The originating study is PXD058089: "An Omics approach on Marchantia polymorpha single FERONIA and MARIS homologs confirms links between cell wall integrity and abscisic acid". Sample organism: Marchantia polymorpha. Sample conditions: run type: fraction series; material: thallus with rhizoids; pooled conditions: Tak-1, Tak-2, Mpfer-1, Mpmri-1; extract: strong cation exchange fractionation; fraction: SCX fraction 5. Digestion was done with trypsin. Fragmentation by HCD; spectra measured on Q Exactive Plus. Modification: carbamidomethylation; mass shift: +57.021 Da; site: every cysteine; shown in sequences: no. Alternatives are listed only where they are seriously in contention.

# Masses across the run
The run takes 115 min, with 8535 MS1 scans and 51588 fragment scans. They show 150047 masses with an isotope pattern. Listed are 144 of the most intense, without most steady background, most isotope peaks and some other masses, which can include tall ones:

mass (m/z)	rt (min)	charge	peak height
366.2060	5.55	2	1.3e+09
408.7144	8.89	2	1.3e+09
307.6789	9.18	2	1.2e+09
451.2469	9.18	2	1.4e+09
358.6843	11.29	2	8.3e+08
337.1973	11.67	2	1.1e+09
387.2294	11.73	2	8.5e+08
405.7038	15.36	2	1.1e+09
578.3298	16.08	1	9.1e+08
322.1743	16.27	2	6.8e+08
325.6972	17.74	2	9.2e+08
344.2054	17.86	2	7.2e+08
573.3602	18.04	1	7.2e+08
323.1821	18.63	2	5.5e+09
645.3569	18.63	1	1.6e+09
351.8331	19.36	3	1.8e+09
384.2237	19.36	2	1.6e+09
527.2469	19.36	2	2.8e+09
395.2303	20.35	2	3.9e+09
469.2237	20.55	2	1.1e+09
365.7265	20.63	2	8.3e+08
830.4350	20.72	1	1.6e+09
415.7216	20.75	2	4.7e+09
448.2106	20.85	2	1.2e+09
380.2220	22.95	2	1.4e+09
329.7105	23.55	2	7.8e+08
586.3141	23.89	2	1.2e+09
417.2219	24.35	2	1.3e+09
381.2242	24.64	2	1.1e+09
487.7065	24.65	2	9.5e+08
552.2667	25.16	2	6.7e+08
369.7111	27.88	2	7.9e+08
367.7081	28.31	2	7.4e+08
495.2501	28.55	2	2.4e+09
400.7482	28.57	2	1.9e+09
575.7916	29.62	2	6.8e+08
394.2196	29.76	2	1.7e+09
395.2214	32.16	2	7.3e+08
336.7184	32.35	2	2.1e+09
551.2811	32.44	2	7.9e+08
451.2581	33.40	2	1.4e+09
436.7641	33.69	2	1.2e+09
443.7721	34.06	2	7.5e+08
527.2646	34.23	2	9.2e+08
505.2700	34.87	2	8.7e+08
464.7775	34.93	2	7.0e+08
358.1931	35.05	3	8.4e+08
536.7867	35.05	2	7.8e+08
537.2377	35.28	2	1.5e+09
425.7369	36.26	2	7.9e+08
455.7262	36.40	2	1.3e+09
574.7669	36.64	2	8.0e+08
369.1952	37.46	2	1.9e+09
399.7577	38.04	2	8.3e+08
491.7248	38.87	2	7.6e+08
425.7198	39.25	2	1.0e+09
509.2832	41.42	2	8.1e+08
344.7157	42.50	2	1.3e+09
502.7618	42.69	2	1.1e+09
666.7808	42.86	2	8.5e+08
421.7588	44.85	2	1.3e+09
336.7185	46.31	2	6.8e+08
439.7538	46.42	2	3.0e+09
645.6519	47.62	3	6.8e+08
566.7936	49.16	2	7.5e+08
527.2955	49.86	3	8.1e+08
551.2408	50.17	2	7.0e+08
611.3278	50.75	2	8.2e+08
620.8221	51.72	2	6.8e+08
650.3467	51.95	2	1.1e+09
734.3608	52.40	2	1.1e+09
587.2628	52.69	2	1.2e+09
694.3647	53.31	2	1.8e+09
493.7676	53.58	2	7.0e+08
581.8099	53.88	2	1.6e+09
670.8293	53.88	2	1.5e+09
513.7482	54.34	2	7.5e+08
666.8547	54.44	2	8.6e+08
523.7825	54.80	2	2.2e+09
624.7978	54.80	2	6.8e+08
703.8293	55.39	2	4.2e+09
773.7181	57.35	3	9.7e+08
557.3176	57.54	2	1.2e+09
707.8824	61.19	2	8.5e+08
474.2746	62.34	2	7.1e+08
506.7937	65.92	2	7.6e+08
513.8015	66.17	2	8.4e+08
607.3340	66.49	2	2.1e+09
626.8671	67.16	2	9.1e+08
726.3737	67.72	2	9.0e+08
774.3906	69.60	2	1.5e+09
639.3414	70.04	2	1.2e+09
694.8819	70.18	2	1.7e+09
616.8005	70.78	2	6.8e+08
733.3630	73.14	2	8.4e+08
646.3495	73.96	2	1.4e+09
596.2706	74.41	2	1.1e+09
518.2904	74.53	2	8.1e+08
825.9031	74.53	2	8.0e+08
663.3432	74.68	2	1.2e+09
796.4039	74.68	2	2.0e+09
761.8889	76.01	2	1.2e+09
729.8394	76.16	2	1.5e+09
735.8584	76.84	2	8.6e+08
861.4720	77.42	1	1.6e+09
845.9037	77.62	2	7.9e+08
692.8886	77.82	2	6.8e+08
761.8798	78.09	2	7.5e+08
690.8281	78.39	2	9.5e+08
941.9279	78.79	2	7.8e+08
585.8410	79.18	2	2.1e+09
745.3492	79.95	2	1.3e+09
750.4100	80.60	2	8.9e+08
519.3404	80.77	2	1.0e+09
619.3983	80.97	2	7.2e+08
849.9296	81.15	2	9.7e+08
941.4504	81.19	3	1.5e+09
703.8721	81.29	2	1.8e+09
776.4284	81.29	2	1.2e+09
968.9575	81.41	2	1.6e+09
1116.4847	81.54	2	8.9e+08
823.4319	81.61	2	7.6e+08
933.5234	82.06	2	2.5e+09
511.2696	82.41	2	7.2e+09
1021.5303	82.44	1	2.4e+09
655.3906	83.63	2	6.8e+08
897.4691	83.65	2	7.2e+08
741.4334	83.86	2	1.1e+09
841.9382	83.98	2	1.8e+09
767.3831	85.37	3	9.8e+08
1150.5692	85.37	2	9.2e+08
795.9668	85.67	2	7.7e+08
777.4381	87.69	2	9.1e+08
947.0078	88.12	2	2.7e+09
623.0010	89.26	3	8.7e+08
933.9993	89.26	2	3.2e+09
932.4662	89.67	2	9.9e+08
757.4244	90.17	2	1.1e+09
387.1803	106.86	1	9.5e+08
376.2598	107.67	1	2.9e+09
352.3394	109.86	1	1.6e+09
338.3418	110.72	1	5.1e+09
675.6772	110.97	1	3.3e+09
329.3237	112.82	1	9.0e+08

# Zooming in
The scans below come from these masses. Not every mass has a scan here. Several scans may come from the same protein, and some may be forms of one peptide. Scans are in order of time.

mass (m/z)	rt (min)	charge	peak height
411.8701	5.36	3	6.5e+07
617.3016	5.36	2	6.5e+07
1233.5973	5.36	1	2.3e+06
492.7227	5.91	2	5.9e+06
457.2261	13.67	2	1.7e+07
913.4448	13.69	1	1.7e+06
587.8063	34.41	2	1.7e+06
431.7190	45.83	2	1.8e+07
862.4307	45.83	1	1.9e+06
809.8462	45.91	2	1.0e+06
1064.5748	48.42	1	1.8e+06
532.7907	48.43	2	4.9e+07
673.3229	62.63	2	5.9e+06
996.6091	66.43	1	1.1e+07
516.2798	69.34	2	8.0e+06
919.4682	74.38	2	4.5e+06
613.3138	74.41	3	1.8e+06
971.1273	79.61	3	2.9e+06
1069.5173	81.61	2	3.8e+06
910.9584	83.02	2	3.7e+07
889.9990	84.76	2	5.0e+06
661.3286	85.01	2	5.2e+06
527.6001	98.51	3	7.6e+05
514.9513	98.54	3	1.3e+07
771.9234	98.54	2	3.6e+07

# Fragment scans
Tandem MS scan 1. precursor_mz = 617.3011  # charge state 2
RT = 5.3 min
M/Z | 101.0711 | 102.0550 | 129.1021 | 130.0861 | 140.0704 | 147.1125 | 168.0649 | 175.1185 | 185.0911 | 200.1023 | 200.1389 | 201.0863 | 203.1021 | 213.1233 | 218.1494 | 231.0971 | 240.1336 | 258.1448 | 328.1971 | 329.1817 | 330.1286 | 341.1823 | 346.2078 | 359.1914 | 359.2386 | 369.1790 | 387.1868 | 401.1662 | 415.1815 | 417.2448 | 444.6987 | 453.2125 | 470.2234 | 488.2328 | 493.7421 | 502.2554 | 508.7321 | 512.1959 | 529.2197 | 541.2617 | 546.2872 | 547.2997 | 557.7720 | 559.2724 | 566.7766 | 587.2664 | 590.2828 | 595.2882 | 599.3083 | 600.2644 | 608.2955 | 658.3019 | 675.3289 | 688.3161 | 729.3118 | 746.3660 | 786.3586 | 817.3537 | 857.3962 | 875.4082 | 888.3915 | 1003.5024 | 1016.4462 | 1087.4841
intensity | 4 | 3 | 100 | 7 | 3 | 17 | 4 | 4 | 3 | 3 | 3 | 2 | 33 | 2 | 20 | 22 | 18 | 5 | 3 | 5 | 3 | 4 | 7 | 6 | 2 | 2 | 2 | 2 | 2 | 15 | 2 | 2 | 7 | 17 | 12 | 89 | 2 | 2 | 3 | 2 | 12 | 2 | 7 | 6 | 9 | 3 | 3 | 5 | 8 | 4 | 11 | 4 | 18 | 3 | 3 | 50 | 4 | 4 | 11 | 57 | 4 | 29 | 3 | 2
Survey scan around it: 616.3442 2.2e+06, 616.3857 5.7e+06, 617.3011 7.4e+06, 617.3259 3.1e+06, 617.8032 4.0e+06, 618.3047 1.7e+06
Best match: TEKEAEEAQAK, firm
Fragment assignments: immonium Q at 101.0711 | immonium E at 102.0550 | y1-H2O at 129.1021 | y1-NH3 at 130.0861 | y1 at 147.1125 | AQ internal at 200.1023 | y2-H2O at 200.1389 | EA internal at 201.0863 | a2 at 203.1021 | y2 at 218.1494 | b2 at 231.0971 | EK-H2O internal at 240.1336 | EK internal at 258.1448 | y3-H2O at 328.1971 | y3-NH3 at 329.1817 | EAE internal at 330.1286 | b3-H2O at 341.1823 | y3 at 346.2078 | b3 at 359.1914 | EKE-H2O internal at 369.1790 | EKE internal at 387.1868 | AEEA internal at 401.1662 | y4 at 417.2448 | b8^2 at 444.6987 | b4-H2O at 470.2234 | b4 at 488.2328 | y9-NH3^2 at 493.7421 | y9^2 at 502.2554 | b9^2 at 508.7321 | b5-H2O at 541.2617 | y5 at 546.2872 | y10-H2O^2 at 557.7720 | b5 at 559.2724 | y10^2 at 566.7766 | p-H2O^2 at 608.2955 | y6-NH3 at 658.3019 | y6 at 675.3289 | b6 at 688.3161 | y7 at 746.3660 | b7 at 817.3537 | y8-H2O at 857.3962 | y8 at 875.4082 | b8 at 888.3915 | y9 at 1003.5024 | b9 at 1016.4462 | b10 at 1087.4841

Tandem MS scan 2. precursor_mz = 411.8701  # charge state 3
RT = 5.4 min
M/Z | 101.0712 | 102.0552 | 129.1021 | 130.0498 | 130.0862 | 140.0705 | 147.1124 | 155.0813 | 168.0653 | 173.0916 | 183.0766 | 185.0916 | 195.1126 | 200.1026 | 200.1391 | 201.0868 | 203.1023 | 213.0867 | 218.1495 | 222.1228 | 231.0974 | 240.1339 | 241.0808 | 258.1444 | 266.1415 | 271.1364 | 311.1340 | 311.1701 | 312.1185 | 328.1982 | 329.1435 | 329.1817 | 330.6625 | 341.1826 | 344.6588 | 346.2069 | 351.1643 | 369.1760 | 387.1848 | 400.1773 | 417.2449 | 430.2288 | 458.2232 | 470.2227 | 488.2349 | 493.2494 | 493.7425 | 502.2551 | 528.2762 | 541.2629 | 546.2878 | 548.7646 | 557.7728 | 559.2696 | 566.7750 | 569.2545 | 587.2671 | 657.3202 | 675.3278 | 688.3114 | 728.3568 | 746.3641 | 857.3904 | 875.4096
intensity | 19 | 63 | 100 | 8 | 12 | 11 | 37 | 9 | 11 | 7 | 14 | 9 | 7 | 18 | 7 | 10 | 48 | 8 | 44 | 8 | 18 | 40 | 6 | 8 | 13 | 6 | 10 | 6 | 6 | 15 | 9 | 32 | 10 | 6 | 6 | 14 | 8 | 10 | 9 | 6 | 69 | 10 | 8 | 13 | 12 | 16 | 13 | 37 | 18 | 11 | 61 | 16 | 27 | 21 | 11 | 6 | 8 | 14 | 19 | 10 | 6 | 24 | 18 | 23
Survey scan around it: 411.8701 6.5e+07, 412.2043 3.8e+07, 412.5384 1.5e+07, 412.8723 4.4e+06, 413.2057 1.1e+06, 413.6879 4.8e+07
The same neutral mass as scan 1, in a different charge state and at about the same time. The peaks in common include scan 1's y3, y4, y5, y6, y7, y8, y9^2 and y10^2.
Best match: TEKEAEEAQAK, firm
Fragment assignments: immonium Q at 101.0712 | immonium E at 102.0552 | y1-H2O at 129.1021 | y1-NH3 at 130.0862 | y1 at 147.1124 | EA-CO internal at 173.0916 | EA-H2O internal at 183.0766 | AQ internal at 200.1026 | y2-H2O at 200.1391 | EA internal at 201.0868 | a2 at 203.1023 | b2-H2O at 213.0867 | y2 at 218.1495 | b2 at 231.0974 | EK-H2O internal at 240.1339 | EK internal at 258.1444 | b5-H2O^2 at 271.1364 | EAQ-H2O internal at 311.1340 | y3-H2O at 328.1982 | EAQ internal at 329.1435 | y3-NH3 at 329.1817 | b3-H2O at 341.1826 | b6^2 at 344.6588 | y3 at 346.2069 | EKE-H2O internal at 369.1760 | EKE internal at 387.1848 | b7-H2O^2 at 400.1773 | y4 at 417.2449 | EKEA internal at 458.2232 | b4-H2O at 470.2227 | b4 at 488.2349 | y9-H2O^2 at 493.2494 | y9-NH3^2 at 493.7425 | y9^2 at 502.2551 | y5-H2O at 528.2762 | b5-H2O at 541.2629 | y5 at 546.2878 | y10-H2O^2 at 557.7728 | b5 at 559.2696 | y10^2 at 566.7750 | y6-H2O at 657.3202 | y6 at 675.3278 | b6 at 688.3114 | y7-H2O at 728.3568 | y7 at 746.3641 | y8-H2O at 857.3904 | y8 at 875.4096

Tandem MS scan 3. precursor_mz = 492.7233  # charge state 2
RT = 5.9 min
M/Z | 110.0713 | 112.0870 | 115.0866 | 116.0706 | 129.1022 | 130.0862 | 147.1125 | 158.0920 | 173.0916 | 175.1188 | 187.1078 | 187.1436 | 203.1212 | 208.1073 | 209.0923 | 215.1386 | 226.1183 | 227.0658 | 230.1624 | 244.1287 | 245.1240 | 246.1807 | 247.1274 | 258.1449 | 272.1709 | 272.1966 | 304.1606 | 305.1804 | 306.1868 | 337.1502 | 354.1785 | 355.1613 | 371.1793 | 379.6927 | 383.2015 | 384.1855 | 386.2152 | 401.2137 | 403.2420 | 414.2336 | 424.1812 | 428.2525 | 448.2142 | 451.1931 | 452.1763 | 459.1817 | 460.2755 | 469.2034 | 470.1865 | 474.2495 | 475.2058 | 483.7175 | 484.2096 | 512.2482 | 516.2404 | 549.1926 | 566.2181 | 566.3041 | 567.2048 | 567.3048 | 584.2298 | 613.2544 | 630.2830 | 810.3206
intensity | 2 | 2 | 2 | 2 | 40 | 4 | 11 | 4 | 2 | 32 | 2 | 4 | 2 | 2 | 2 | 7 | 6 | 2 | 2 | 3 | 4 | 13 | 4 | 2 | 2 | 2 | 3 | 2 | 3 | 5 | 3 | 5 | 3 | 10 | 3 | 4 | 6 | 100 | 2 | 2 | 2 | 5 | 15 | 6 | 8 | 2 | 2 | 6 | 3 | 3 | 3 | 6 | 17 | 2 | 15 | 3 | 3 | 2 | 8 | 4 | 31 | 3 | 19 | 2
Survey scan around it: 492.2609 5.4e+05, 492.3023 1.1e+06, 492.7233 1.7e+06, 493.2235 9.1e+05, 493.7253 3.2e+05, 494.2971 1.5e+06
Best match: (-17.03)-QDKNDPER, firm
Fragment assignments: immonium R-NH3 at 112.0870 | y1-NH3 at 158.0920 | y1 at 175.1188 | b2 at 227.0658 | DK internal at 244.1287 | y2 at 304.1606 | b3-H2O at 337.1502 | b3 at 355.1613 | y6-NH3^2 at 371.1793 | y6^2 at 379.6927 | y3-H2O at 383.2015 | y3-NH3 at 384.1855 | y3 at 401.2137 | b4-H2O at 451.1931 | b4-NH3 at 452.1763 | b4 at 469.2034 | p-H2O^2 at 483.7175 | p-NH3^2 at 484.2096 | y4 at 516.2404 | b5-H2O at 566.2181 | b5-NH3 at 567.2048 | b5 at 584.2298 | y5-NH3 at 613.2544 | y5 at 630.2830 | b7 at 810.3206

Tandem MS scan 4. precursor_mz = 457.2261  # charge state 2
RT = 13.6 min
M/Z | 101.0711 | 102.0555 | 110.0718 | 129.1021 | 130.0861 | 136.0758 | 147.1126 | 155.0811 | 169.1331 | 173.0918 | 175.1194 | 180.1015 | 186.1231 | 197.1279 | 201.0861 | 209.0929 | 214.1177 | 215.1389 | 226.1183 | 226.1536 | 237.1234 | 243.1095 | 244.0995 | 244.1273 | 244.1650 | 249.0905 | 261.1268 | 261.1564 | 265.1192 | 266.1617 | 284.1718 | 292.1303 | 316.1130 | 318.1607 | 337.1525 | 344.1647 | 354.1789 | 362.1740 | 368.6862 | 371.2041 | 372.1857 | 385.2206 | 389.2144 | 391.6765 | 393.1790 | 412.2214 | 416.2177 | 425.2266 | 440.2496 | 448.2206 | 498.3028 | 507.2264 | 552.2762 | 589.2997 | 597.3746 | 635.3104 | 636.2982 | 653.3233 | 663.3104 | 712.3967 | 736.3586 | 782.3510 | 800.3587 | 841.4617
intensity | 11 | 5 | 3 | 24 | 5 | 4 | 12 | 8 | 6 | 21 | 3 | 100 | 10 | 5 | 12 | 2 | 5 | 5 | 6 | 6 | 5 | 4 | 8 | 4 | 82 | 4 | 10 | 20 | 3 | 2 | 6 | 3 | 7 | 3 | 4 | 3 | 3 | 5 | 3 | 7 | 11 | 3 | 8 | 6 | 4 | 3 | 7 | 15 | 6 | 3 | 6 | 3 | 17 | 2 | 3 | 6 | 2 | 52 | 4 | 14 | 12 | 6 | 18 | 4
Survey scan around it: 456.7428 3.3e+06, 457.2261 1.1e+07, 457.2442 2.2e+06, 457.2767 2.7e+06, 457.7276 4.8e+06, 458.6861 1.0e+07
Best match: LM(+15.99)TYQNK, firm
Fragment assignments: immonium Q at 101.0711 | y1-H2O at 129.1021 | y1-NH3 at 130.0861 | immonium Y at 136.0758 | y1 at 147.1126 | b2-CH4SO at 197.1279 | y2-NH3 at 244.1273 | b2 at 261.1268 | y2 at 261.1564 | y5-H2O^2 at 318.1607 | b3-H2O at 344.1647 | b3 at 362.1740 | y3-H2O at 371.2041 | y3-NH3 at 372.1857 | y3 at 389.2144 | y6-H2O^2 at 391.6765 | TYQ internal at 393.1790 | p-CH4SO^2 at 425.2266 | p-H2O^2 at 448.2206 | b4-H2O at 507.2264 | y4 at 552.2762 | b5-CH4SO at 589.2997 | y5-H2O at 635.3104 | y5-NH3 at 636.2982 | y5 at 653.3233 | y6-CH4SO at 736.3586 | y6-H2O at 782.3510 | y6 at 800.3587

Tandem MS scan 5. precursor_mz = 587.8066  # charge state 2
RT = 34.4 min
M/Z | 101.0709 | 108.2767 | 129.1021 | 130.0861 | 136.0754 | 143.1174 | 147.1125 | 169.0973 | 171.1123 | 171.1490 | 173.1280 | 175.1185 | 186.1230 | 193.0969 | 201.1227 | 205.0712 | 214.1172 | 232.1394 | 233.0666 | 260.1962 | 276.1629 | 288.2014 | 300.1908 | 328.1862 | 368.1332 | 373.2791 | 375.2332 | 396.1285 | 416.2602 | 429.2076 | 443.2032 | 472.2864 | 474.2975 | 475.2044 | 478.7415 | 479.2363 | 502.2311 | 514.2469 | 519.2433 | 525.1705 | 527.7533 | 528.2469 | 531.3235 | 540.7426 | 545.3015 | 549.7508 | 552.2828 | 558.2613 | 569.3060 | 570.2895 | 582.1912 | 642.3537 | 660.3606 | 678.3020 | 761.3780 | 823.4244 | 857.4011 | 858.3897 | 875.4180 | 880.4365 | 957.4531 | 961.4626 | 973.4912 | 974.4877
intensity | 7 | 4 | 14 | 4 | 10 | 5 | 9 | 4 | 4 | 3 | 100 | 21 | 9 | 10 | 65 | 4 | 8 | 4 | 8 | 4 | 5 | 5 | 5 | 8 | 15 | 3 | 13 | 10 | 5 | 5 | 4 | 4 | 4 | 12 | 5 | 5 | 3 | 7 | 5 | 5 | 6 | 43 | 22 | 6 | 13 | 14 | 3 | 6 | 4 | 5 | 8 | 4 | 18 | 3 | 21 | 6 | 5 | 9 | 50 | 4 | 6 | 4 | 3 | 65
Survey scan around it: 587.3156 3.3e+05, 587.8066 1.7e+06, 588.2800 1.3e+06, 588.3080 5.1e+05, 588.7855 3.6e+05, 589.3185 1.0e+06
Best match: TVVNTDEQIR, firm
Fragment assignments: immonium Q at 101.0709 | a2 at 173.1280 | y1 at 175.1185 | VN-CO internal at 186.1230 | b2 at 201.1227 | VN internal at 214.1172 | y2 at 288.2014 | b3 at 300.1908 | y3 at 416.2602 | y7-H2O^2 at 429.2076 | y8-H2O^2 at 478.7415 | y8-NH3^2 at 479.2363 | y4 at 545.3015 | y6 at 761.3780 | y7-H2O at 857.4011 | y7-NH3 at 858.3897 | y7 at 875.4180 | y8-NH3 at 957.4531 | y8 at 974.4877

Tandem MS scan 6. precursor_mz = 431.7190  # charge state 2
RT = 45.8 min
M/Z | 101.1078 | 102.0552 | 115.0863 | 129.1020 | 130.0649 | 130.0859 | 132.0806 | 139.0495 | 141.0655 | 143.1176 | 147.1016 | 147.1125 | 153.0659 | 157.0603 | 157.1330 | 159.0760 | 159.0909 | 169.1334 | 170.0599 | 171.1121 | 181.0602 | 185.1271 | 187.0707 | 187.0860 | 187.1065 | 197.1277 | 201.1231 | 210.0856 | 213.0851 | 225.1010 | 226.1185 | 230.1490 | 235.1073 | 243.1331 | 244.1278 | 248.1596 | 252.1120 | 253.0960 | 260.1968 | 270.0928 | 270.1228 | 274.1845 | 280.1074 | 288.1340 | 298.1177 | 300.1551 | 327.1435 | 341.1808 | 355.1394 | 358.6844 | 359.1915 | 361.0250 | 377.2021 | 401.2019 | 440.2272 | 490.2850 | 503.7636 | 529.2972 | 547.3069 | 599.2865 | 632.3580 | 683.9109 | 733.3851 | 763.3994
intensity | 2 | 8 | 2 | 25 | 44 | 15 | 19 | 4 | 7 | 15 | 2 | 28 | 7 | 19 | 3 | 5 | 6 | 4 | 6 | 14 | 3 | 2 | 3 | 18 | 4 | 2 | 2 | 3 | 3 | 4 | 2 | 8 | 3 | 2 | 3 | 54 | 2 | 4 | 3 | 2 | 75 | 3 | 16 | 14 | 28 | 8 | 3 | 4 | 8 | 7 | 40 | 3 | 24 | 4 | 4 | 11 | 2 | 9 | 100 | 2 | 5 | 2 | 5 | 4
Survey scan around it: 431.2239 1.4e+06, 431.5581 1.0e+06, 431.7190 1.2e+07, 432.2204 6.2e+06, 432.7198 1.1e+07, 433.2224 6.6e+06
Best match: EWGLETK, firm
Fragment assignments: immonium K at 101.1078 | a1 at 102.0552 | y1-H2O at 129.1020 | y1-NH3 at 130.0859 | GL-CO internal at 143.1176 | y1 at 147.1125 | immonium W at 159.0909 | GL internal at 171.1121 | y2-H2O at 230.1490 | LE internal at 243.1331 | y2 at 248.1596 | a2 at 288.1340 | b2-H2O at 298.1177 | GLE internal at 300.1551 | b3-H2O at 355.1394 | y6-NH3^2 at 358.6844 | y3-H2O at 359.1915 | y3 at 377.2021 | GLET internal at 401.2019 | y4 at 490.2850 | y5-H2O at 529.2972 | y5 at 547.3069 | y6 at 733.3851

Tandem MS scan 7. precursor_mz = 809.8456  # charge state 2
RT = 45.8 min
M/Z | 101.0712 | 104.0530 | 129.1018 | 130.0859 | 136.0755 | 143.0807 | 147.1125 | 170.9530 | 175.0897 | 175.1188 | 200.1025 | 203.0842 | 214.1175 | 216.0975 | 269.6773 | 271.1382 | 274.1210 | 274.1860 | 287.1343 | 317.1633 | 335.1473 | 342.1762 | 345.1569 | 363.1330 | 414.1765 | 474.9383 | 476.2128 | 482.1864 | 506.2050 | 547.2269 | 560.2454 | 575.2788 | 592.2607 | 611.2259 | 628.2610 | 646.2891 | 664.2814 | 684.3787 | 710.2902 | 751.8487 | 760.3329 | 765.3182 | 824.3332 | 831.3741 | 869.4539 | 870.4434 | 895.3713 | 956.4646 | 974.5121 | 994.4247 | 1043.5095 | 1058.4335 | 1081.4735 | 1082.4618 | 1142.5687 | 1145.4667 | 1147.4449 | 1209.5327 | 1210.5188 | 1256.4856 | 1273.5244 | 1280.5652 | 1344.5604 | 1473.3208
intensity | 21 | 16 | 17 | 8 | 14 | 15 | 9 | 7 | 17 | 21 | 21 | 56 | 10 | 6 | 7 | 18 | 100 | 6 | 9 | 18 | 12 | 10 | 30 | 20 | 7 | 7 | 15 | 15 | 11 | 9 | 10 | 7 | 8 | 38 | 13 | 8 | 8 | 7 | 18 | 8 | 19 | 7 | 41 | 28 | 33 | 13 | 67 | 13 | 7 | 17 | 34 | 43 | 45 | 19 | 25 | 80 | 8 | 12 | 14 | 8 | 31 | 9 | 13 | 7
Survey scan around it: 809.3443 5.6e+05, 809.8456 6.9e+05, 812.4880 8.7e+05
Best match: MAAAQSYANVEM(+15.99)CR with an M+1 precursor, firm
Fragment assignments: immonium Q at 101.0712 | immonium M at 104.0530 | immonium Y at 136.0755 | AA internal at 143.0807 | a2 at 175.0897 | y1 at 175.1188 | AQ internal at 200.1025 | b2 at 203.0842 | NV internal at 214.1175 | QS internal at 216.0975 | AAQ internal at 271.1382 | b3 at 274.1210 | AQS internal at 287.1343 | a4 at 317.1633 | y2 at 335.1473 | AAAQ internal at 342.1762 | b4 at 345.1569 | y3 at 482.1864 | y4-CH4SO at 547.2269 | b6 at 560.2454 | y4 at 611.2259 | y10-H2O^2 at 628.2610 | y5 at 710.2902 | y6-CH4SO at 760.3329 | y6 at 824.3332 | y7-CH4SO at 831.3741 | y7 at 895.3713 | y8 at 1058.4335 | y9-CH4SO at 1081.4735 | y9 at 1145.4667 | y10-CH4SO at 1209.5327 | y10-NH3 at 1256.4856 | y10 at 1273.5244 | y11-CH4SO at 1280.5652 | y11 at 1344.5604

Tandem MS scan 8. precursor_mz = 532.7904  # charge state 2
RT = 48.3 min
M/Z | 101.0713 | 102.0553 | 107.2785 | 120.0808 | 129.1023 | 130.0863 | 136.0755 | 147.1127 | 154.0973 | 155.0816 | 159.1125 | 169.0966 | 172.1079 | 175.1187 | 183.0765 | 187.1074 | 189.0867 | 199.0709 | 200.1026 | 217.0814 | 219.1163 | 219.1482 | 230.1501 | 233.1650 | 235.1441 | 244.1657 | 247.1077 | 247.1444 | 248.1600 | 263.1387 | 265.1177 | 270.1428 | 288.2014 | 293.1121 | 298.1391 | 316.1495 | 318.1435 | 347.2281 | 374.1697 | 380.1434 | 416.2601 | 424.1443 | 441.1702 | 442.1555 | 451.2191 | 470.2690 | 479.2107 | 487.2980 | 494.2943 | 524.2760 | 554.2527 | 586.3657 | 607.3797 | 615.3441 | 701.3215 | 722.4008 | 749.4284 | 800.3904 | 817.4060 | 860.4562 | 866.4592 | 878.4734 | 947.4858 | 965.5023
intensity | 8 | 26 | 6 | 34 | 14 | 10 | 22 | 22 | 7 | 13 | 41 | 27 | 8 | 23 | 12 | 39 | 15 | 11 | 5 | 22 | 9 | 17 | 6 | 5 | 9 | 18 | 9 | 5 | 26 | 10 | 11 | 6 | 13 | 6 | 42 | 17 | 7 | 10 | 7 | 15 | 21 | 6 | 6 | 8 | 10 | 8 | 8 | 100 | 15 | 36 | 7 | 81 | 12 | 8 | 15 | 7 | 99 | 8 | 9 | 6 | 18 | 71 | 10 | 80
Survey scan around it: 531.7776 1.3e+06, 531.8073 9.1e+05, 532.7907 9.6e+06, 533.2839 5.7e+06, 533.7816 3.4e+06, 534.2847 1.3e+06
Best match: VSEYVAQLR, firm
Fragment assignments: immonium Q at 101.0713 | immonium E at 102.0553 | immonium Y at 136.0755 | a2 at 159.1125 | b2-H2O at 169.0966 | AQ-CO internal at 172.1079 | y1 at 175.1187 | b2 at 187.1074 | SE-CO internal at 189.0867 | SE-H2O internal at 199.0709 | AQ internal at 200.1026 | SE internal at 217.0814 | YV-CO internal at 235.1441 | YV internal at 263.1387 | EY-CO internal at 265.1177 | y2 at 288.2014 | EY internal at 293.1121 | b3-H2O at 298.1391 | b3 at 316.1495 | SEY internal at 380.1434 | y3 at 416.2601 | a4 at 451.2191 | y4-NH3 at 470.2690 | b4 at 479.2107 | y4 at 487.2980 | p-NH3^2 at 524.2760 | y5 at 586.3657 | y6 at 749.4284 | y7-H2O at 860.4562 | y7 at 878.4734 | y8-H2O at 947.4858 | y8 at 965.5023

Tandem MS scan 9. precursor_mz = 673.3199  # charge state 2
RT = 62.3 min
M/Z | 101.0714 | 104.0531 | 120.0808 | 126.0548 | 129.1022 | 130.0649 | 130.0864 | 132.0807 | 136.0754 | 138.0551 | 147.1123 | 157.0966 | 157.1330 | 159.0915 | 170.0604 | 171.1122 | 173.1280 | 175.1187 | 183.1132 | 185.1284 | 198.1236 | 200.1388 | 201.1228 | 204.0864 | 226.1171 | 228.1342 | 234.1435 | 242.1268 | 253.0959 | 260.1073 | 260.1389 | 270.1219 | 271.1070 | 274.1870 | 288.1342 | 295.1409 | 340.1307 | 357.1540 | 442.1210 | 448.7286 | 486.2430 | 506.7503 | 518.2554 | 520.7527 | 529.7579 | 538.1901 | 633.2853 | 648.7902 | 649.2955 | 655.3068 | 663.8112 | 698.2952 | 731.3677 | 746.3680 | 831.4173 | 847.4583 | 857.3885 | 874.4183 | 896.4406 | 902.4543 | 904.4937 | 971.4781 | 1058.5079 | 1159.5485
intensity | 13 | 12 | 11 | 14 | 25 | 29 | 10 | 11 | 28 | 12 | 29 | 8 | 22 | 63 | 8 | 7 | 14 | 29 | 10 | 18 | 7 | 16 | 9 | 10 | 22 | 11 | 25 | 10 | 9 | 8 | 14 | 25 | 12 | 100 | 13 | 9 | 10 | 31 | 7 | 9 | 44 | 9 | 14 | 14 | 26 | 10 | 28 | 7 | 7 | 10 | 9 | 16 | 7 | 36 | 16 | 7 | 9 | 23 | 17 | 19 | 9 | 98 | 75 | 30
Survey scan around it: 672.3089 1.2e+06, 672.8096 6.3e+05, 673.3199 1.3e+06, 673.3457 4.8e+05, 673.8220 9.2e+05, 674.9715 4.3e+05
Best match: WTSPQLDEDVR, firm
Fragment assignments: immonium Q at 101.0714 | immonium W at 159.0915 | y1 at 175.1187 | PQ-CO internal at 198.1236 | PQ internal at 226.1171 | a2 at 260.1389 | b2-H2O at 270.1219 | y2 at 274.1870 | b2 at 288.1342 | b3-H2O at 357.1540 | y8^2 at 486.2430 | y4 at 518.2554 | y9-H2O^2 at 520.7527 | y9^2 at 529.7579 | y5 at 633.2853 | PQLDED internal at 698.2952 | y6 at 746.3680 | y7 at 874.4183 | y8 at 971.4781 | y9 at 1058.5079 | y10 at 1159.5485

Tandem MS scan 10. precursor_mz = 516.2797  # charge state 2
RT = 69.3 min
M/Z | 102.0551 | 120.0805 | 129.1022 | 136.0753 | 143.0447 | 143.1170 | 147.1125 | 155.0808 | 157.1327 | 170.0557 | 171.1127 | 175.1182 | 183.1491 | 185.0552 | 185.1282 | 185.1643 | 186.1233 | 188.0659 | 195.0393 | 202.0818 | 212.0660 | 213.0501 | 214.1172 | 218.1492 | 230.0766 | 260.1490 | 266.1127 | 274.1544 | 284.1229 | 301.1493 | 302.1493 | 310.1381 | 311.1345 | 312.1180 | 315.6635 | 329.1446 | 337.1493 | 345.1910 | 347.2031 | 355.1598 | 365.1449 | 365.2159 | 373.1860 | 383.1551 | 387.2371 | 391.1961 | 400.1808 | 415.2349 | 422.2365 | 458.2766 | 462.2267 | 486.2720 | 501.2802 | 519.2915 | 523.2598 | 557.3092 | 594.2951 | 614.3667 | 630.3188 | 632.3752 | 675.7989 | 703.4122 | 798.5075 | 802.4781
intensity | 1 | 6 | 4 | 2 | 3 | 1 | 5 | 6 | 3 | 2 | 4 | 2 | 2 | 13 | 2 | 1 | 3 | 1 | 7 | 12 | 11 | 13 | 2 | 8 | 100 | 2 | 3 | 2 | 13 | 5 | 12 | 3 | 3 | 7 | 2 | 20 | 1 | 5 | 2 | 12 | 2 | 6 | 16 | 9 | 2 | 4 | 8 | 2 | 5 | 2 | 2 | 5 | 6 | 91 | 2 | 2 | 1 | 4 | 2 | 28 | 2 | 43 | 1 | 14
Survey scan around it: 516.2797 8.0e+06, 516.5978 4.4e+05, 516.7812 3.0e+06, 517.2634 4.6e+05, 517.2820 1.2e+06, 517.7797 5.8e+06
Best match: DNVALPGFAK, firm
Fragment assignments: immonium F at 120.0805 | y1-H2O at 129.1022 | VA-CO internal at 143.1170 | y1 at 147.1125 | PG internal at 155.0808 | AL-CO internal at 157.1327 | VA internal at 171.1127 | AL internal at 185.1282 | NV-CO internal at 186.1233 | a2 at 202.0818 | b2-H2O at 212.0660 | b2-NH3 at 213.0501 | NV internal at 214.1172 | y2 at 218.1492 | b2 at 230.0766 | y5^2 at 260.1490 | a3 at 301.1493 | PGF internal at 302.1493 | b3-H2O at 311.1345 | b3-NH3 at 312.1180 | b3 at 329.1446 | y3 at 365.2159 | PGFA internal at 373.1860 | b4-NH3 at 383.1551 | b4 at 400.1808 | LPGF internal at 415.2349 | y4 at 422.2365 | y5 at 519.2915 | y6 at 632.3752 | y7 at 703.4122 | y8 at 802.4781

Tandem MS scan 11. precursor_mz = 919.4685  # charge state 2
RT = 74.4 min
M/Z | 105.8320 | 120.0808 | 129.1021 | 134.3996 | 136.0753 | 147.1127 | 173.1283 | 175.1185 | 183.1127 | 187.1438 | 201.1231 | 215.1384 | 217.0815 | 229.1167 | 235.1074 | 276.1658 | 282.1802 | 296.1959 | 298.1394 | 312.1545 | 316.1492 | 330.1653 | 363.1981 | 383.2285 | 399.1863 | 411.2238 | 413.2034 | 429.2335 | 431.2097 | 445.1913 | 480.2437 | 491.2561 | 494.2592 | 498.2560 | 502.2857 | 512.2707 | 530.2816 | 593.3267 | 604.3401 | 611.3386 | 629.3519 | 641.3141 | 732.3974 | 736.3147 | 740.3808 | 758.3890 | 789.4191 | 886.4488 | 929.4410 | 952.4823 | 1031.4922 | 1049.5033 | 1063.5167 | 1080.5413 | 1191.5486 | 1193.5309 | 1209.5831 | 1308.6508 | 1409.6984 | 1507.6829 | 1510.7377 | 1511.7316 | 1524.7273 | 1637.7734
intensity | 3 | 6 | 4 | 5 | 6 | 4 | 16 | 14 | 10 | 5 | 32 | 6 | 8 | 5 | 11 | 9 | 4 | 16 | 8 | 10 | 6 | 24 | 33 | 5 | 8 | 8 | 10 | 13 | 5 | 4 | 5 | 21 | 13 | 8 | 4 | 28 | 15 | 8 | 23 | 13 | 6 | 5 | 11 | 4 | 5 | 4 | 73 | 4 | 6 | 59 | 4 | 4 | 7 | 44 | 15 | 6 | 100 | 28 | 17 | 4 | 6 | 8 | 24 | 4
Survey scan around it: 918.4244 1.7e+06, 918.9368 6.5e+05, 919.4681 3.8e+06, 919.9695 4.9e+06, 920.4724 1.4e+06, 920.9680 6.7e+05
Best match: VTIDTVEQYGQLQSTR, firm
Fragment assignments: immonium Y at 136.0753 | a2 at 173.1283 | y1 at 175.1185 | b2-H2O at 183.1127 | TI-CO internal at 187.1438 | b2 at 201.1231 | TI internal at 215.1384 | DT internal at 217.0815 | ID internal at 229.1167 | y2 at 276.1658 | b3-H2O at 296.1959 | DTV-H2O internal at 298.1394 | TID-H2O internal at 312.1545 | DTV internal at 316.1492 | TID internal at 330.1653 | y3 at 363.1981 | b4-H2O at 411.2238 | b4 at 429.2335 | TIDT internal at 431.2097 | DTVE internal at 445.1913 | y4 at 491.2561 | a5 at 502.2857 | b5-H2O at 512.2707 | b5 at 530.2816 | y5 at 604.3401 | b6-H2O at 611.3386 | b6 at 629.3519 | y6 at 732.3974 | b7-H2O at 740.3808 | b7 at 758.3890 | y7 at 789.4191 | b8 at 886.4488 | y8 at 952.4823 | b9 at 1049.5033 | y9-NH3 at 1063.5167 | y9 at 1080.5413 | y10 at 1209.5831 | y11 at 1308.6508 | y12 at 1409.6984 | y13 at 1524.7273

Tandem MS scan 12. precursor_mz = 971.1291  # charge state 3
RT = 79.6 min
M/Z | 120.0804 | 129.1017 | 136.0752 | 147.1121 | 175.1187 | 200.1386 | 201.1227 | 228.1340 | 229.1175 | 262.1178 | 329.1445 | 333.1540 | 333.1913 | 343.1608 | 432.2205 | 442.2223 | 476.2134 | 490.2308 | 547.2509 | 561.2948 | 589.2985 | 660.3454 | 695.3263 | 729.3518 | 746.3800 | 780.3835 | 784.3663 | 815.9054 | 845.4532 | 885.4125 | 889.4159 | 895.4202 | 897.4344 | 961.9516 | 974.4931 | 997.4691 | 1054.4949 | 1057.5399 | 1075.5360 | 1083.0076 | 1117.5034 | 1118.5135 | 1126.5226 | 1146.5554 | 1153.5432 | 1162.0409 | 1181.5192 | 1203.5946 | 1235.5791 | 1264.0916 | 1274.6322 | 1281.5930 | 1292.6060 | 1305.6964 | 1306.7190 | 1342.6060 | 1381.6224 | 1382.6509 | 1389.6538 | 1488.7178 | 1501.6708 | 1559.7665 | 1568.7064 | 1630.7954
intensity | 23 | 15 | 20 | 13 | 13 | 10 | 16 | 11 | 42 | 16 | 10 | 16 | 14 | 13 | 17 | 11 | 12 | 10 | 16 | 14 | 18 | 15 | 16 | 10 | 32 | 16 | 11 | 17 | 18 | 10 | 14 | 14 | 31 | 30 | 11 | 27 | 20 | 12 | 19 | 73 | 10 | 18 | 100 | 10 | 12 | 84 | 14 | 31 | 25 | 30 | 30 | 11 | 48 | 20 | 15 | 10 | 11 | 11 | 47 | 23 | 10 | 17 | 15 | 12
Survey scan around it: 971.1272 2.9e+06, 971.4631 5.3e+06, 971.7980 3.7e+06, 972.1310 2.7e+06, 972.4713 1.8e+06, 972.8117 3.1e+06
Best match: LDVGGFASGNAEYAAVDAGATEVGKENGNK, firm
Fragment assignments: immonium F at 120.0804 | y1-H2O at 129.1017 | immonium Y at 136.0752 | y1 at 147.1121 | a2 at 201.1227 | b2 at 229.1175 | GGF internal at 262.1178 | DVGG internal at 329.1445 | GGFA internal at 333.1540 | VDAG internal at 343.1608 | y4 at 432.2205 | b5 at 442.2223 | b6 at 589.2985 | b7 at 660.3454 | y14^2 at 695.3263 | b8-H2O at 729.3518 | y7 at 746.3800 | y16^2 at 780.3835 | y17^2 at 815.9054 | y8 at 845.4532 | y18^2 at 897.4344 | y19^2 at 961.9516 | y9 at 974.4931 | y20^2 at 997.4691 | y21^2 at 1054.4949 | y10-H2O at 1057.5399 | y10 at 1075.5360 | y22^2 at 1083.0076 | y23-H2O^2 at 1117.5034 | b12 at 1118.5135 | y23^2 at 1126.5226 | y11 at 1146.5554 | y24-NH3^2 at 1153.5432 | y24^2 at 1162.0409 | y12 at 1203.5946 | y25^2 at 1235.5791 | y26^2 at 1264.0916 | y13 at 1274.6322 | b13 at 1281.5930 | y27^2 at 1292.6060 | y14 at 1389.6538 | y15 at 1488.7178 | y16 at 1559.7665 | y17 at 1630.7954

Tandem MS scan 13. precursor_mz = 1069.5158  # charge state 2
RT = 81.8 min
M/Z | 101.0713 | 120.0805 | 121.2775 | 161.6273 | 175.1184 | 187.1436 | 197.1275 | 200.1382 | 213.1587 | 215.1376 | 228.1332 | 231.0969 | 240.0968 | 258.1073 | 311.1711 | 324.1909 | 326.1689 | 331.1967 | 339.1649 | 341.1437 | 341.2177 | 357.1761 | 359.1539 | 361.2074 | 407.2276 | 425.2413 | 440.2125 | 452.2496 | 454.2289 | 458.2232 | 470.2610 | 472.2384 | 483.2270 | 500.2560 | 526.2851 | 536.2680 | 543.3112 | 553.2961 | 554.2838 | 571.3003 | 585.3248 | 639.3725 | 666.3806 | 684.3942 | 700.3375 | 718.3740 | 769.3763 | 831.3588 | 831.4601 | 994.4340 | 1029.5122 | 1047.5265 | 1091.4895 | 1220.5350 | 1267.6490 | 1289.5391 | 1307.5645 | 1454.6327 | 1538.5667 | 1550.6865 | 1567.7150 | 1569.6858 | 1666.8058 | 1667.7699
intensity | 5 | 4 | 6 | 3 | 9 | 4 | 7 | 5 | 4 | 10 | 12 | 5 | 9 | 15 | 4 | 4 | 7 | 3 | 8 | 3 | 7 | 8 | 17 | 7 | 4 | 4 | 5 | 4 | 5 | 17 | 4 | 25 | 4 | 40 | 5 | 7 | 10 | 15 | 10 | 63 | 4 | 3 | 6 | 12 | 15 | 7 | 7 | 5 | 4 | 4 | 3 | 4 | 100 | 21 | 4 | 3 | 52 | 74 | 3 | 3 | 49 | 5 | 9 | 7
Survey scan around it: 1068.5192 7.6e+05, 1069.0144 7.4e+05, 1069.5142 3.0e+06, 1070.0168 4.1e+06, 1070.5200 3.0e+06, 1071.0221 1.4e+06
Best match: LTEQVIFSEPYMEAPNNR, firm
Fragment assignments: immonium Q at 101.0713 | immonium F at 120.0805 | y1 at 175.1184 | a2 at 187.1436 | b2-H2O at 197.1275 | QV-CO internal at 200.1382 | VI internal at 213.1587 | b2 at 215.1376 | QV internal at 228.1332 | TE internal at 231.0969 | EQ-H2O internal at 240.0968 | EQ internal at 258.1073 | b3-H2O at 326.1689 | EQV-H2O internal at 339.1649 | TEQ-H2O internal at 341.1437 | QVI internal at 341.2177 | EQV internal at 357.1761 | TEQ internal at 359.1539 | b4-H2O at 454.2289 | TEQV internal at 458.2232 | EQVI internal at 470.2610 | b4 at 472.2384 | y4-NH3 at 483.2270 | y4 at 500.2560 | a5 at 543.3112 | b5-H2O at 553.2961 | b5-NH3 at 554.2838 | b5 at 571.3003 | b6-H2O at 666.3806 | b6 at 684.3942 | y6 at 700.3375 | b7 at 831.4601 | y8 at 994.4340 | b9-H2O at 1029.5122 | b9 at 1047.5265 | y9 at 1091.4895 | y10 at 1220.5350 | y11-H2O at 1289.5391 | y11 at 1307.5645 | y12 at 1454.6327 | b13-NH3 at 1550.6865 | b13 at 1567.7150 | y14 at 1666.8058

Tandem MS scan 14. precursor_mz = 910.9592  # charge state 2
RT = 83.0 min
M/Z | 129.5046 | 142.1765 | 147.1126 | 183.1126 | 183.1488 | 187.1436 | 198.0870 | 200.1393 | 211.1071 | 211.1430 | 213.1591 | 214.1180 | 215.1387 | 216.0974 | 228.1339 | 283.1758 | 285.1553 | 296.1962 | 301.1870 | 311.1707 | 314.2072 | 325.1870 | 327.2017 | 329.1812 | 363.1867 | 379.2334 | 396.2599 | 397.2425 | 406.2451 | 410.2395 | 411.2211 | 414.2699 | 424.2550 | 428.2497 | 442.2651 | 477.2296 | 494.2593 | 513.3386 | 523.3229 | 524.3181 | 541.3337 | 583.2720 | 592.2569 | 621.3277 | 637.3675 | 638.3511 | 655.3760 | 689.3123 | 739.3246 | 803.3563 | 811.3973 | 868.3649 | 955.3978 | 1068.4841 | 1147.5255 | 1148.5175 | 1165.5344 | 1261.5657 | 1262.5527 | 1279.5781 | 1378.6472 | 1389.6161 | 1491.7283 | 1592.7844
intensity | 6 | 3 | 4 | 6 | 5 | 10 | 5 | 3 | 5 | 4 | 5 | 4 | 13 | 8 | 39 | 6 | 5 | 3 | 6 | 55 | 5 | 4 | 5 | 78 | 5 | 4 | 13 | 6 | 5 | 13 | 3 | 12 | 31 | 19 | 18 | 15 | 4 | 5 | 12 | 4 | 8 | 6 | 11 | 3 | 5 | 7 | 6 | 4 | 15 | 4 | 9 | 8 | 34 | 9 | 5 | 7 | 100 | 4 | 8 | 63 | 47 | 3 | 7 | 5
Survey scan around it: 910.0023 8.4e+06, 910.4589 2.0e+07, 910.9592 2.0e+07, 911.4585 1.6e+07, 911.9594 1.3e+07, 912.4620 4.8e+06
Best match: LNTIVNPISEFDNSEK with an M+1 precursor, firm
Fragment assignments: y1 at 147.1126 | PI-CO internal at 183.1488 | TI-CO internal at 187.1436 | NT-H2O internal at 198.0870 | a2 at 200.1393 | b2-NH3 at 211.1071 | PI internal at 211.1430 | IV internal at 213.1591 | VN internal at 214.1180 | TI internal at 215.1387 | NT internal at 216.0974 | b2 at 228.1339 | TIV-H2O internal at 296.1962 | a3 at 301.1870 | b3-H2O at 311.1707 | TIV internal at 314.2072 | NPI internal at 325.1870 | IVN internal at 327.2017 | b3 at 329.1812 | y3 at 363.1867 | a4 at 414.2699 | b4-H2O at 424.2550 | NTIV internal at 428.2497 | b4 at 442.2651 | y4 at 477.2296 | a5 at 513.3386 | b5-H2O at 523.3229 | b5 at 541.3337 | y10^2 at 583.2720 | y5 at 592.2569 | b6-H2O at 637.3675 | b6-NH3 at 638.3511 | b6 at 655.3760 | PISEFD internal at 689.3123 | y6 at 739.3246 | y7 at 868.3649 | y8 at 955.3978 | y9 at 1068.4841 | y10-H2O at 1147.5255 | y10-NH3 at 1148.5175 | y10 at 1165.5344 | y11-H2O at 1261.5657 | y11-NH3 at 1262.5527 | y11 at 1279.5781 | y12 at 1378.6472 | y13 at 1491.7283 | y14 at 1592.7844

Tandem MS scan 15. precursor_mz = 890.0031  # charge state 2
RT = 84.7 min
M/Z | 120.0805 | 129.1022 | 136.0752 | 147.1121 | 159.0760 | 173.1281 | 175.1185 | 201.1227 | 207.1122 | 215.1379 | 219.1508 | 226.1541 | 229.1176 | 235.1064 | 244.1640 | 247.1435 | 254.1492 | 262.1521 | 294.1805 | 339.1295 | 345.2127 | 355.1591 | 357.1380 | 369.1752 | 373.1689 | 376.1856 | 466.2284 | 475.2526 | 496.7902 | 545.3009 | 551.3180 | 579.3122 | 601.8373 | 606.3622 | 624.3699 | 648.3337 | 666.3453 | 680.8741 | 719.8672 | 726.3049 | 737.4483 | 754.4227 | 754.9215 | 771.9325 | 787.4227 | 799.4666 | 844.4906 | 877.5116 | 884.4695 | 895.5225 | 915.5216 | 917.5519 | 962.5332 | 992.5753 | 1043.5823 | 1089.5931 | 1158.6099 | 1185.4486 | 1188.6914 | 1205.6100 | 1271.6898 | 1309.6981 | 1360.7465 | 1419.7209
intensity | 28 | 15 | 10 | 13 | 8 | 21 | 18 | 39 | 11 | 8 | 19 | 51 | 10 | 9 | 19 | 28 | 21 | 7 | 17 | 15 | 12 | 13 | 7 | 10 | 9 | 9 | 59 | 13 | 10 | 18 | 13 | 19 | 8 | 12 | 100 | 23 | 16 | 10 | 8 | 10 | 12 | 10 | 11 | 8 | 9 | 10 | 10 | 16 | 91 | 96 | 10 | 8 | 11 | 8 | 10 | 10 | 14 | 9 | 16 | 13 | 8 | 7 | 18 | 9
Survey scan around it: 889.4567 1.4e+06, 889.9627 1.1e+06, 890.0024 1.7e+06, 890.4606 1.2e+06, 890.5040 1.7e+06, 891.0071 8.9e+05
Best match: ASLPKPTSLPPVGDISLS, good
Fragment assignments: b2 at 159.0760 | y2-H2O at 201.1227 | a3 at 244.1640 | b3-H2O at 254.1492 | PPV internal at 294.1805 | PVGD internal at 369.1752 | GDIS internal at 373.1689 | PPVGD internal at 466.2284 | b10^2 at 496.7902 | PPVGDI internal at 579.3122 | PKPTSL internal at 624.3699 | b14^2 at 680.8741 | y15^2 at 754.4227 | y15^2+i at 754.9215 | b16-H2O^2 at 771.9325 | y8 at 787.4227 | b9-H2O at 877.5116 | y9 at 884.4695 | b9 at 895.5225 | b10 at 992.5753 | b12 at 1188.6914 | b14 at 1360.7465
Looks chimeric with: SFGTDLDQATNELVIR, charge 2, m/z 889.95; its peaks: y1 at 175.1185 | b2 at 235.1064 | y7 at 844.4906 | y8 at 915.5216 | y9 at 1043.5823 | y10 at 1158.6099 | y11 at 1271.6898

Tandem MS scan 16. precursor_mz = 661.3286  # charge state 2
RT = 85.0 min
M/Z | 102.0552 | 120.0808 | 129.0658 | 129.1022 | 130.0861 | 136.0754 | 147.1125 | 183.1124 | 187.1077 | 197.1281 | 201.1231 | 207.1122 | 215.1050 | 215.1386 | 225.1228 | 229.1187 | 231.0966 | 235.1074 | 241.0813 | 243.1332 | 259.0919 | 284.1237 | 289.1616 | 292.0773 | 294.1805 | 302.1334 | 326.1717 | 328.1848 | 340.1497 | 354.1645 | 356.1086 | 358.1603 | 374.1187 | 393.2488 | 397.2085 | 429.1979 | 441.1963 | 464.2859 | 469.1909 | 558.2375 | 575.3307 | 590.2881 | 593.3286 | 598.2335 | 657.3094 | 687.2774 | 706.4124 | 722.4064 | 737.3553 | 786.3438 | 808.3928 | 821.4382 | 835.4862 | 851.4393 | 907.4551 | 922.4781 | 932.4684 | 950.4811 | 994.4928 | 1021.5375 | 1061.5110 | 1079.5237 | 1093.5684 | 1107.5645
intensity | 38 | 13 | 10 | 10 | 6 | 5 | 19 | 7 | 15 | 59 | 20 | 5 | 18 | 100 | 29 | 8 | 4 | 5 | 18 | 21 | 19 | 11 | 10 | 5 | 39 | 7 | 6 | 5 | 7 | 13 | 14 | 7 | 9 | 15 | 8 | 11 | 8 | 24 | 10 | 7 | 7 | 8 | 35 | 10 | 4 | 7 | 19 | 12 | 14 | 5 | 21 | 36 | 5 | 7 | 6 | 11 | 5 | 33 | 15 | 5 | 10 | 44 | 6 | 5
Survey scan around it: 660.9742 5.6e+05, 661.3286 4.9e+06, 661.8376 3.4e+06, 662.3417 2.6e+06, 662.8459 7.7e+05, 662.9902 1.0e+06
Best match: EIEEDIEAVFK, firm
Fragment assignments: a1 at 102.0552 | immonium F at 120.0808 | y1-H2O at 129.1022 | y1-NH3 at 130.0861 | y1 at 147.1125 | DI-CO internal at 201.1231 | a2 at 215.1386 | b2-H2O at 225.1228 | DI internal at 229.1187 | EE-CO internal at 231.0966 | EE-H2O internal at 241.0813 | b2 at 243.1332 | EE internal at 259.0919 | y2 at 294.1805 | EDI-H2O internal at 340.1497 | b3-H2O at 354.1645 | EED-H2O internal at 356.1086 | EDI internal at 358.1603 | EED internal at 374.1187 | y3 at 393.2488 | DIEA internal at 429.1979 | y4 at 464.2859 | y5 at 593.3286 | b5-H2O at 598.2335 | y6 at 706.4124 | y7 at 821.4382 | y8-H2O at 932.4684 | y8 at 950.4811 | y9-H2O at 1061.5110 | y9 at 1079.5237

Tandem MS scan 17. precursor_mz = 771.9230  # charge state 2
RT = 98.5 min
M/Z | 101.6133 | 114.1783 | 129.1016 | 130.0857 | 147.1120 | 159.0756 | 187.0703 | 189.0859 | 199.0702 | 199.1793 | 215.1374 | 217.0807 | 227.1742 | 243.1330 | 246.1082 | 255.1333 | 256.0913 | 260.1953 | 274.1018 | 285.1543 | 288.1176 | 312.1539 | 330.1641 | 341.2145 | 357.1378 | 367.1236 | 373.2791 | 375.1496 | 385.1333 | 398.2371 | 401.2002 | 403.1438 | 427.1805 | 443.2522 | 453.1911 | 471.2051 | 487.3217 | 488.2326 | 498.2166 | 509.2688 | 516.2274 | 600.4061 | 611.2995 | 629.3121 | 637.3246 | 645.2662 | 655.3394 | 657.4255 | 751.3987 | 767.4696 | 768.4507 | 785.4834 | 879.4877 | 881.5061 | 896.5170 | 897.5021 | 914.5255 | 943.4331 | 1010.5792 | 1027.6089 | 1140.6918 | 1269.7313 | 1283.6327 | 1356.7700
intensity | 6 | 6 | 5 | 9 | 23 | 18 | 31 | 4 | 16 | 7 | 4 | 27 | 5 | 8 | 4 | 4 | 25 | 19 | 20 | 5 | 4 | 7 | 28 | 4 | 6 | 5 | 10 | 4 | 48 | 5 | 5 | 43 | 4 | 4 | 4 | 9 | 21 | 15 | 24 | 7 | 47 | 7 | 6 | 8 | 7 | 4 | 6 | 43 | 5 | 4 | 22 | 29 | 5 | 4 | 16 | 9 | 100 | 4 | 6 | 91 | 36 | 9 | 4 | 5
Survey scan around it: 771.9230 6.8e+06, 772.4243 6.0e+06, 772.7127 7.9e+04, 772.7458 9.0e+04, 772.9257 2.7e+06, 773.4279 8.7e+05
Best match: DASELIEQGLNLLK, firm
Fragment assignments: y1-H2O at 129.1016 | y1-NH3 at 130.0857 | y1 at 147.1120 | a2 at 159.0756 | b2 at 187.0703 | SE-CO internal at 189.0859 | SE-H2O internal at 199.0702 | LI-CO internal at 199.1793 | EL-CO internal at 215.1374 | SE internal at 217.0807 | LI internal at 227.1742 | EL internal at 243.1330 | a3 at 246.1082 | b3-H2O at 256.0913 | y2 at 260.1953 | b3 at 274.1018 | GLN internal at 285.1543 | ASE internal at 288.1176 | SEL-H2O internal at 312.1539 | SEL internal at 330.1641 | LNL internal at 341.2145 | y3 at 373.2791 | a4 at 375.1496 | b4-H2O at 385.1333 | GLNL internal at 398.2371 | ASEL internal at 401.2002 | b4 at 403.1438 | y4 at 487.3217 | a5 at 488.2326 | b5-H2O at 498.2166 | b5 at 516.2274 | y5 at 600.4061 | b6-H2O at 611.2995 | b6 at 629.3121 | y6 at 657.4255 | y7-NH3 at 768.4507 | y7 at 785.4834 | y8-H2O at 896.5170 | y8-NH3 at 897.5021 | y8 at 914.5255 | b9 at 943.4331 | y9-NH3 at 1010.5792 | y9 at 1027.6089 | y10 at 1140.6918 | y11 at 1269.7313 | b12 at 1283.6327 | y12 at 1356.7700

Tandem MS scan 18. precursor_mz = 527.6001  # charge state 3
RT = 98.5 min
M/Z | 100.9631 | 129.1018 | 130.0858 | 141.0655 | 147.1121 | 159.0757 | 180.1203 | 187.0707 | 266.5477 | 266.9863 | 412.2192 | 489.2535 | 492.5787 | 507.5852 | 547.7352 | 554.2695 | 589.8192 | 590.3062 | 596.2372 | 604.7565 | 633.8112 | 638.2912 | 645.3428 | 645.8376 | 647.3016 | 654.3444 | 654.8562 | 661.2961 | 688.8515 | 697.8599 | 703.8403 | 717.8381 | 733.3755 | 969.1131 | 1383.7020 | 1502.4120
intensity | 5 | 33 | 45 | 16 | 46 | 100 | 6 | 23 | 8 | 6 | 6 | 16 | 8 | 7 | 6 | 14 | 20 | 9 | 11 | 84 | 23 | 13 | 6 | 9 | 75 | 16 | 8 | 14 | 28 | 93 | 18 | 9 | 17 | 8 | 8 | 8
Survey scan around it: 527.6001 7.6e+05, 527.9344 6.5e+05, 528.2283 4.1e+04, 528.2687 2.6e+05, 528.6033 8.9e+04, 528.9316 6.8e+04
Best match: DASELIEQGLNLLK with a calcium ion in place of two protons (+37.947 Da) (unlocalised), tentative
Fragment assignments: y1-H2O at 129.1018 | y1-NH3 at 130.0858 | y1 at 147.1121 | a2 at 159.0757 | b2 at 187.0707 | y13^3 at 489.2535 | y10^2 at 589.8192 | y11-H2O^2 at 645.3428 | y11-NH3^2 at 645.8376 | y11^2 at 654.3444 | y12-H2O^2 at 688.8515 | y12^2 at 697.8599 | y13^2 at 733.3755

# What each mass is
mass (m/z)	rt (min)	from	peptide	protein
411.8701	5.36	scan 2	TEKEAEEAQAK	serine--tRNA ligase (A0A176WFL7)
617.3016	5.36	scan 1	TEKEAEEAQAK	serine--tRNA ligase (A0A176WFL7)
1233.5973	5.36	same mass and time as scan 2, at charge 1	TEKEAEEAQAK	serine--tRNA ligase (A0A176WFL7)
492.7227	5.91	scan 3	(-17.03)-QDKNDPER	serine--tRNA ligase (A0A176WFL7)
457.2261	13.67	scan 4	LM(+15.99)TYQNK	Ferritin (A0A176WMX0)
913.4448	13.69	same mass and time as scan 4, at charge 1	LM(+15.99)TYQNK	Ferritin (A0A176WMX0)
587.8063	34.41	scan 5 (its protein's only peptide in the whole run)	TVVNTDEQIR	GDSL esterase/lipase (A0A176W2K0) (rests on one peptide)
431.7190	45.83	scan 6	EWGLETK	serine--tRNA ligase (A0A176WFL7)
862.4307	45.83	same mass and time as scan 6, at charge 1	EWGLETK	serine--tRNA ligase (A0A176WFL7)
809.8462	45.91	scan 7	MAAAQSYANVEM(+15.99)CR with an M+1 precursor	Methylthioribose-1-phosphate isomerase (A0A176WKY4)
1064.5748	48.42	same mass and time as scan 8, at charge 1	VSEYVAQLR	Ferritin (A0A176WMX0)
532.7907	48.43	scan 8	VSEYVAQLR	Ferritin (A0A176WMX0)
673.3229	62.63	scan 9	WTSPQLDEDVR	Methylthioribose-1-phosphate isomerase (A0A176WKY4)
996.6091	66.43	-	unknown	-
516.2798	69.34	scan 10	DNVALPGFAK	Ferritin (A0A176WMX0)
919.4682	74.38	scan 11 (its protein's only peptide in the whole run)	VTIDTVEQYGQLQSTR	Iron permease FTR1 (A0A176WCR8) (rests on one peptide)
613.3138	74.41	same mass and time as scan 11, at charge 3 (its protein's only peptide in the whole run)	VTIDTVEQYGQLQSTR	Iron permease FTR1 (A0A176WCR8) (rests on one peptide)
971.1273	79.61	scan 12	LDVGGFASGNAEYAAVDAGATEVGKENGNK	Methylthioribose-1-phosphate isomerase (A0A176WKY4)
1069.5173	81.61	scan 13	LTEQVIFSEPYMEAPNNR	Methylthioribose-1-phosphate isomerase (A0A176WKY4)
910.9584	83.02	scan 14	LNTIVNPISEFDNSEK with an M+1 precursor	Ferritin (A0A176WMX0)
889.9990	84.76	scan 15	ASLPKPTSLPPVGDISLS	serine--tRNA ligase (A0A176WFL7)
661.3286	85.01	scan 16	EIEEDIEAVFK	NADP-dependent oxidoreductase domain-containing protein (A0AAF6BPP9)
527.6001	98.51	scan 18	DASELIEQGLNLLK, carrying a calcium ion in place of two protons (+37.947 Da) at an undetermined site (only a guess)	serine--tRNA ligase (A0A176WFL7), if the peptide is right
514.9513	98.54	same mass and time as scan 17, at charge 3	DASELIEQGLNLLK	serine--tRNA ligase (A0A176WFL7)
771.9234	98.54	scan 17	DASELIEQGLNLLK	serine--tRNA ligase (A0A176WFL7)

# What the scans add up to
- Scans 1, 2, 3, 6, 15 and 17: 5 peptides of serine--tRNA ligase (AXG93_1842s1150, A0A176WFL7). These scans cover residues 9-16, 71-84, 87-97, 129-135 and 446-463 of its 463 residues. Scan 18 may belong here too.
- Scans 4, 8, 10 and 14: 4 peptides of Ferritin (AXG93_4019s1050, A0A176WMX0). These scans cover residues 124-133, 149-155, 162-177 and 232-240 of its 261 residues.
- Scans 7, 9, 12 and 13: 4 peptides of Methylthioribose-1-phosphate isomerase (AXG93_1913s1270, A0A176WKY4). These scans cover residues 359-388 and 564-606 of its 902 residues.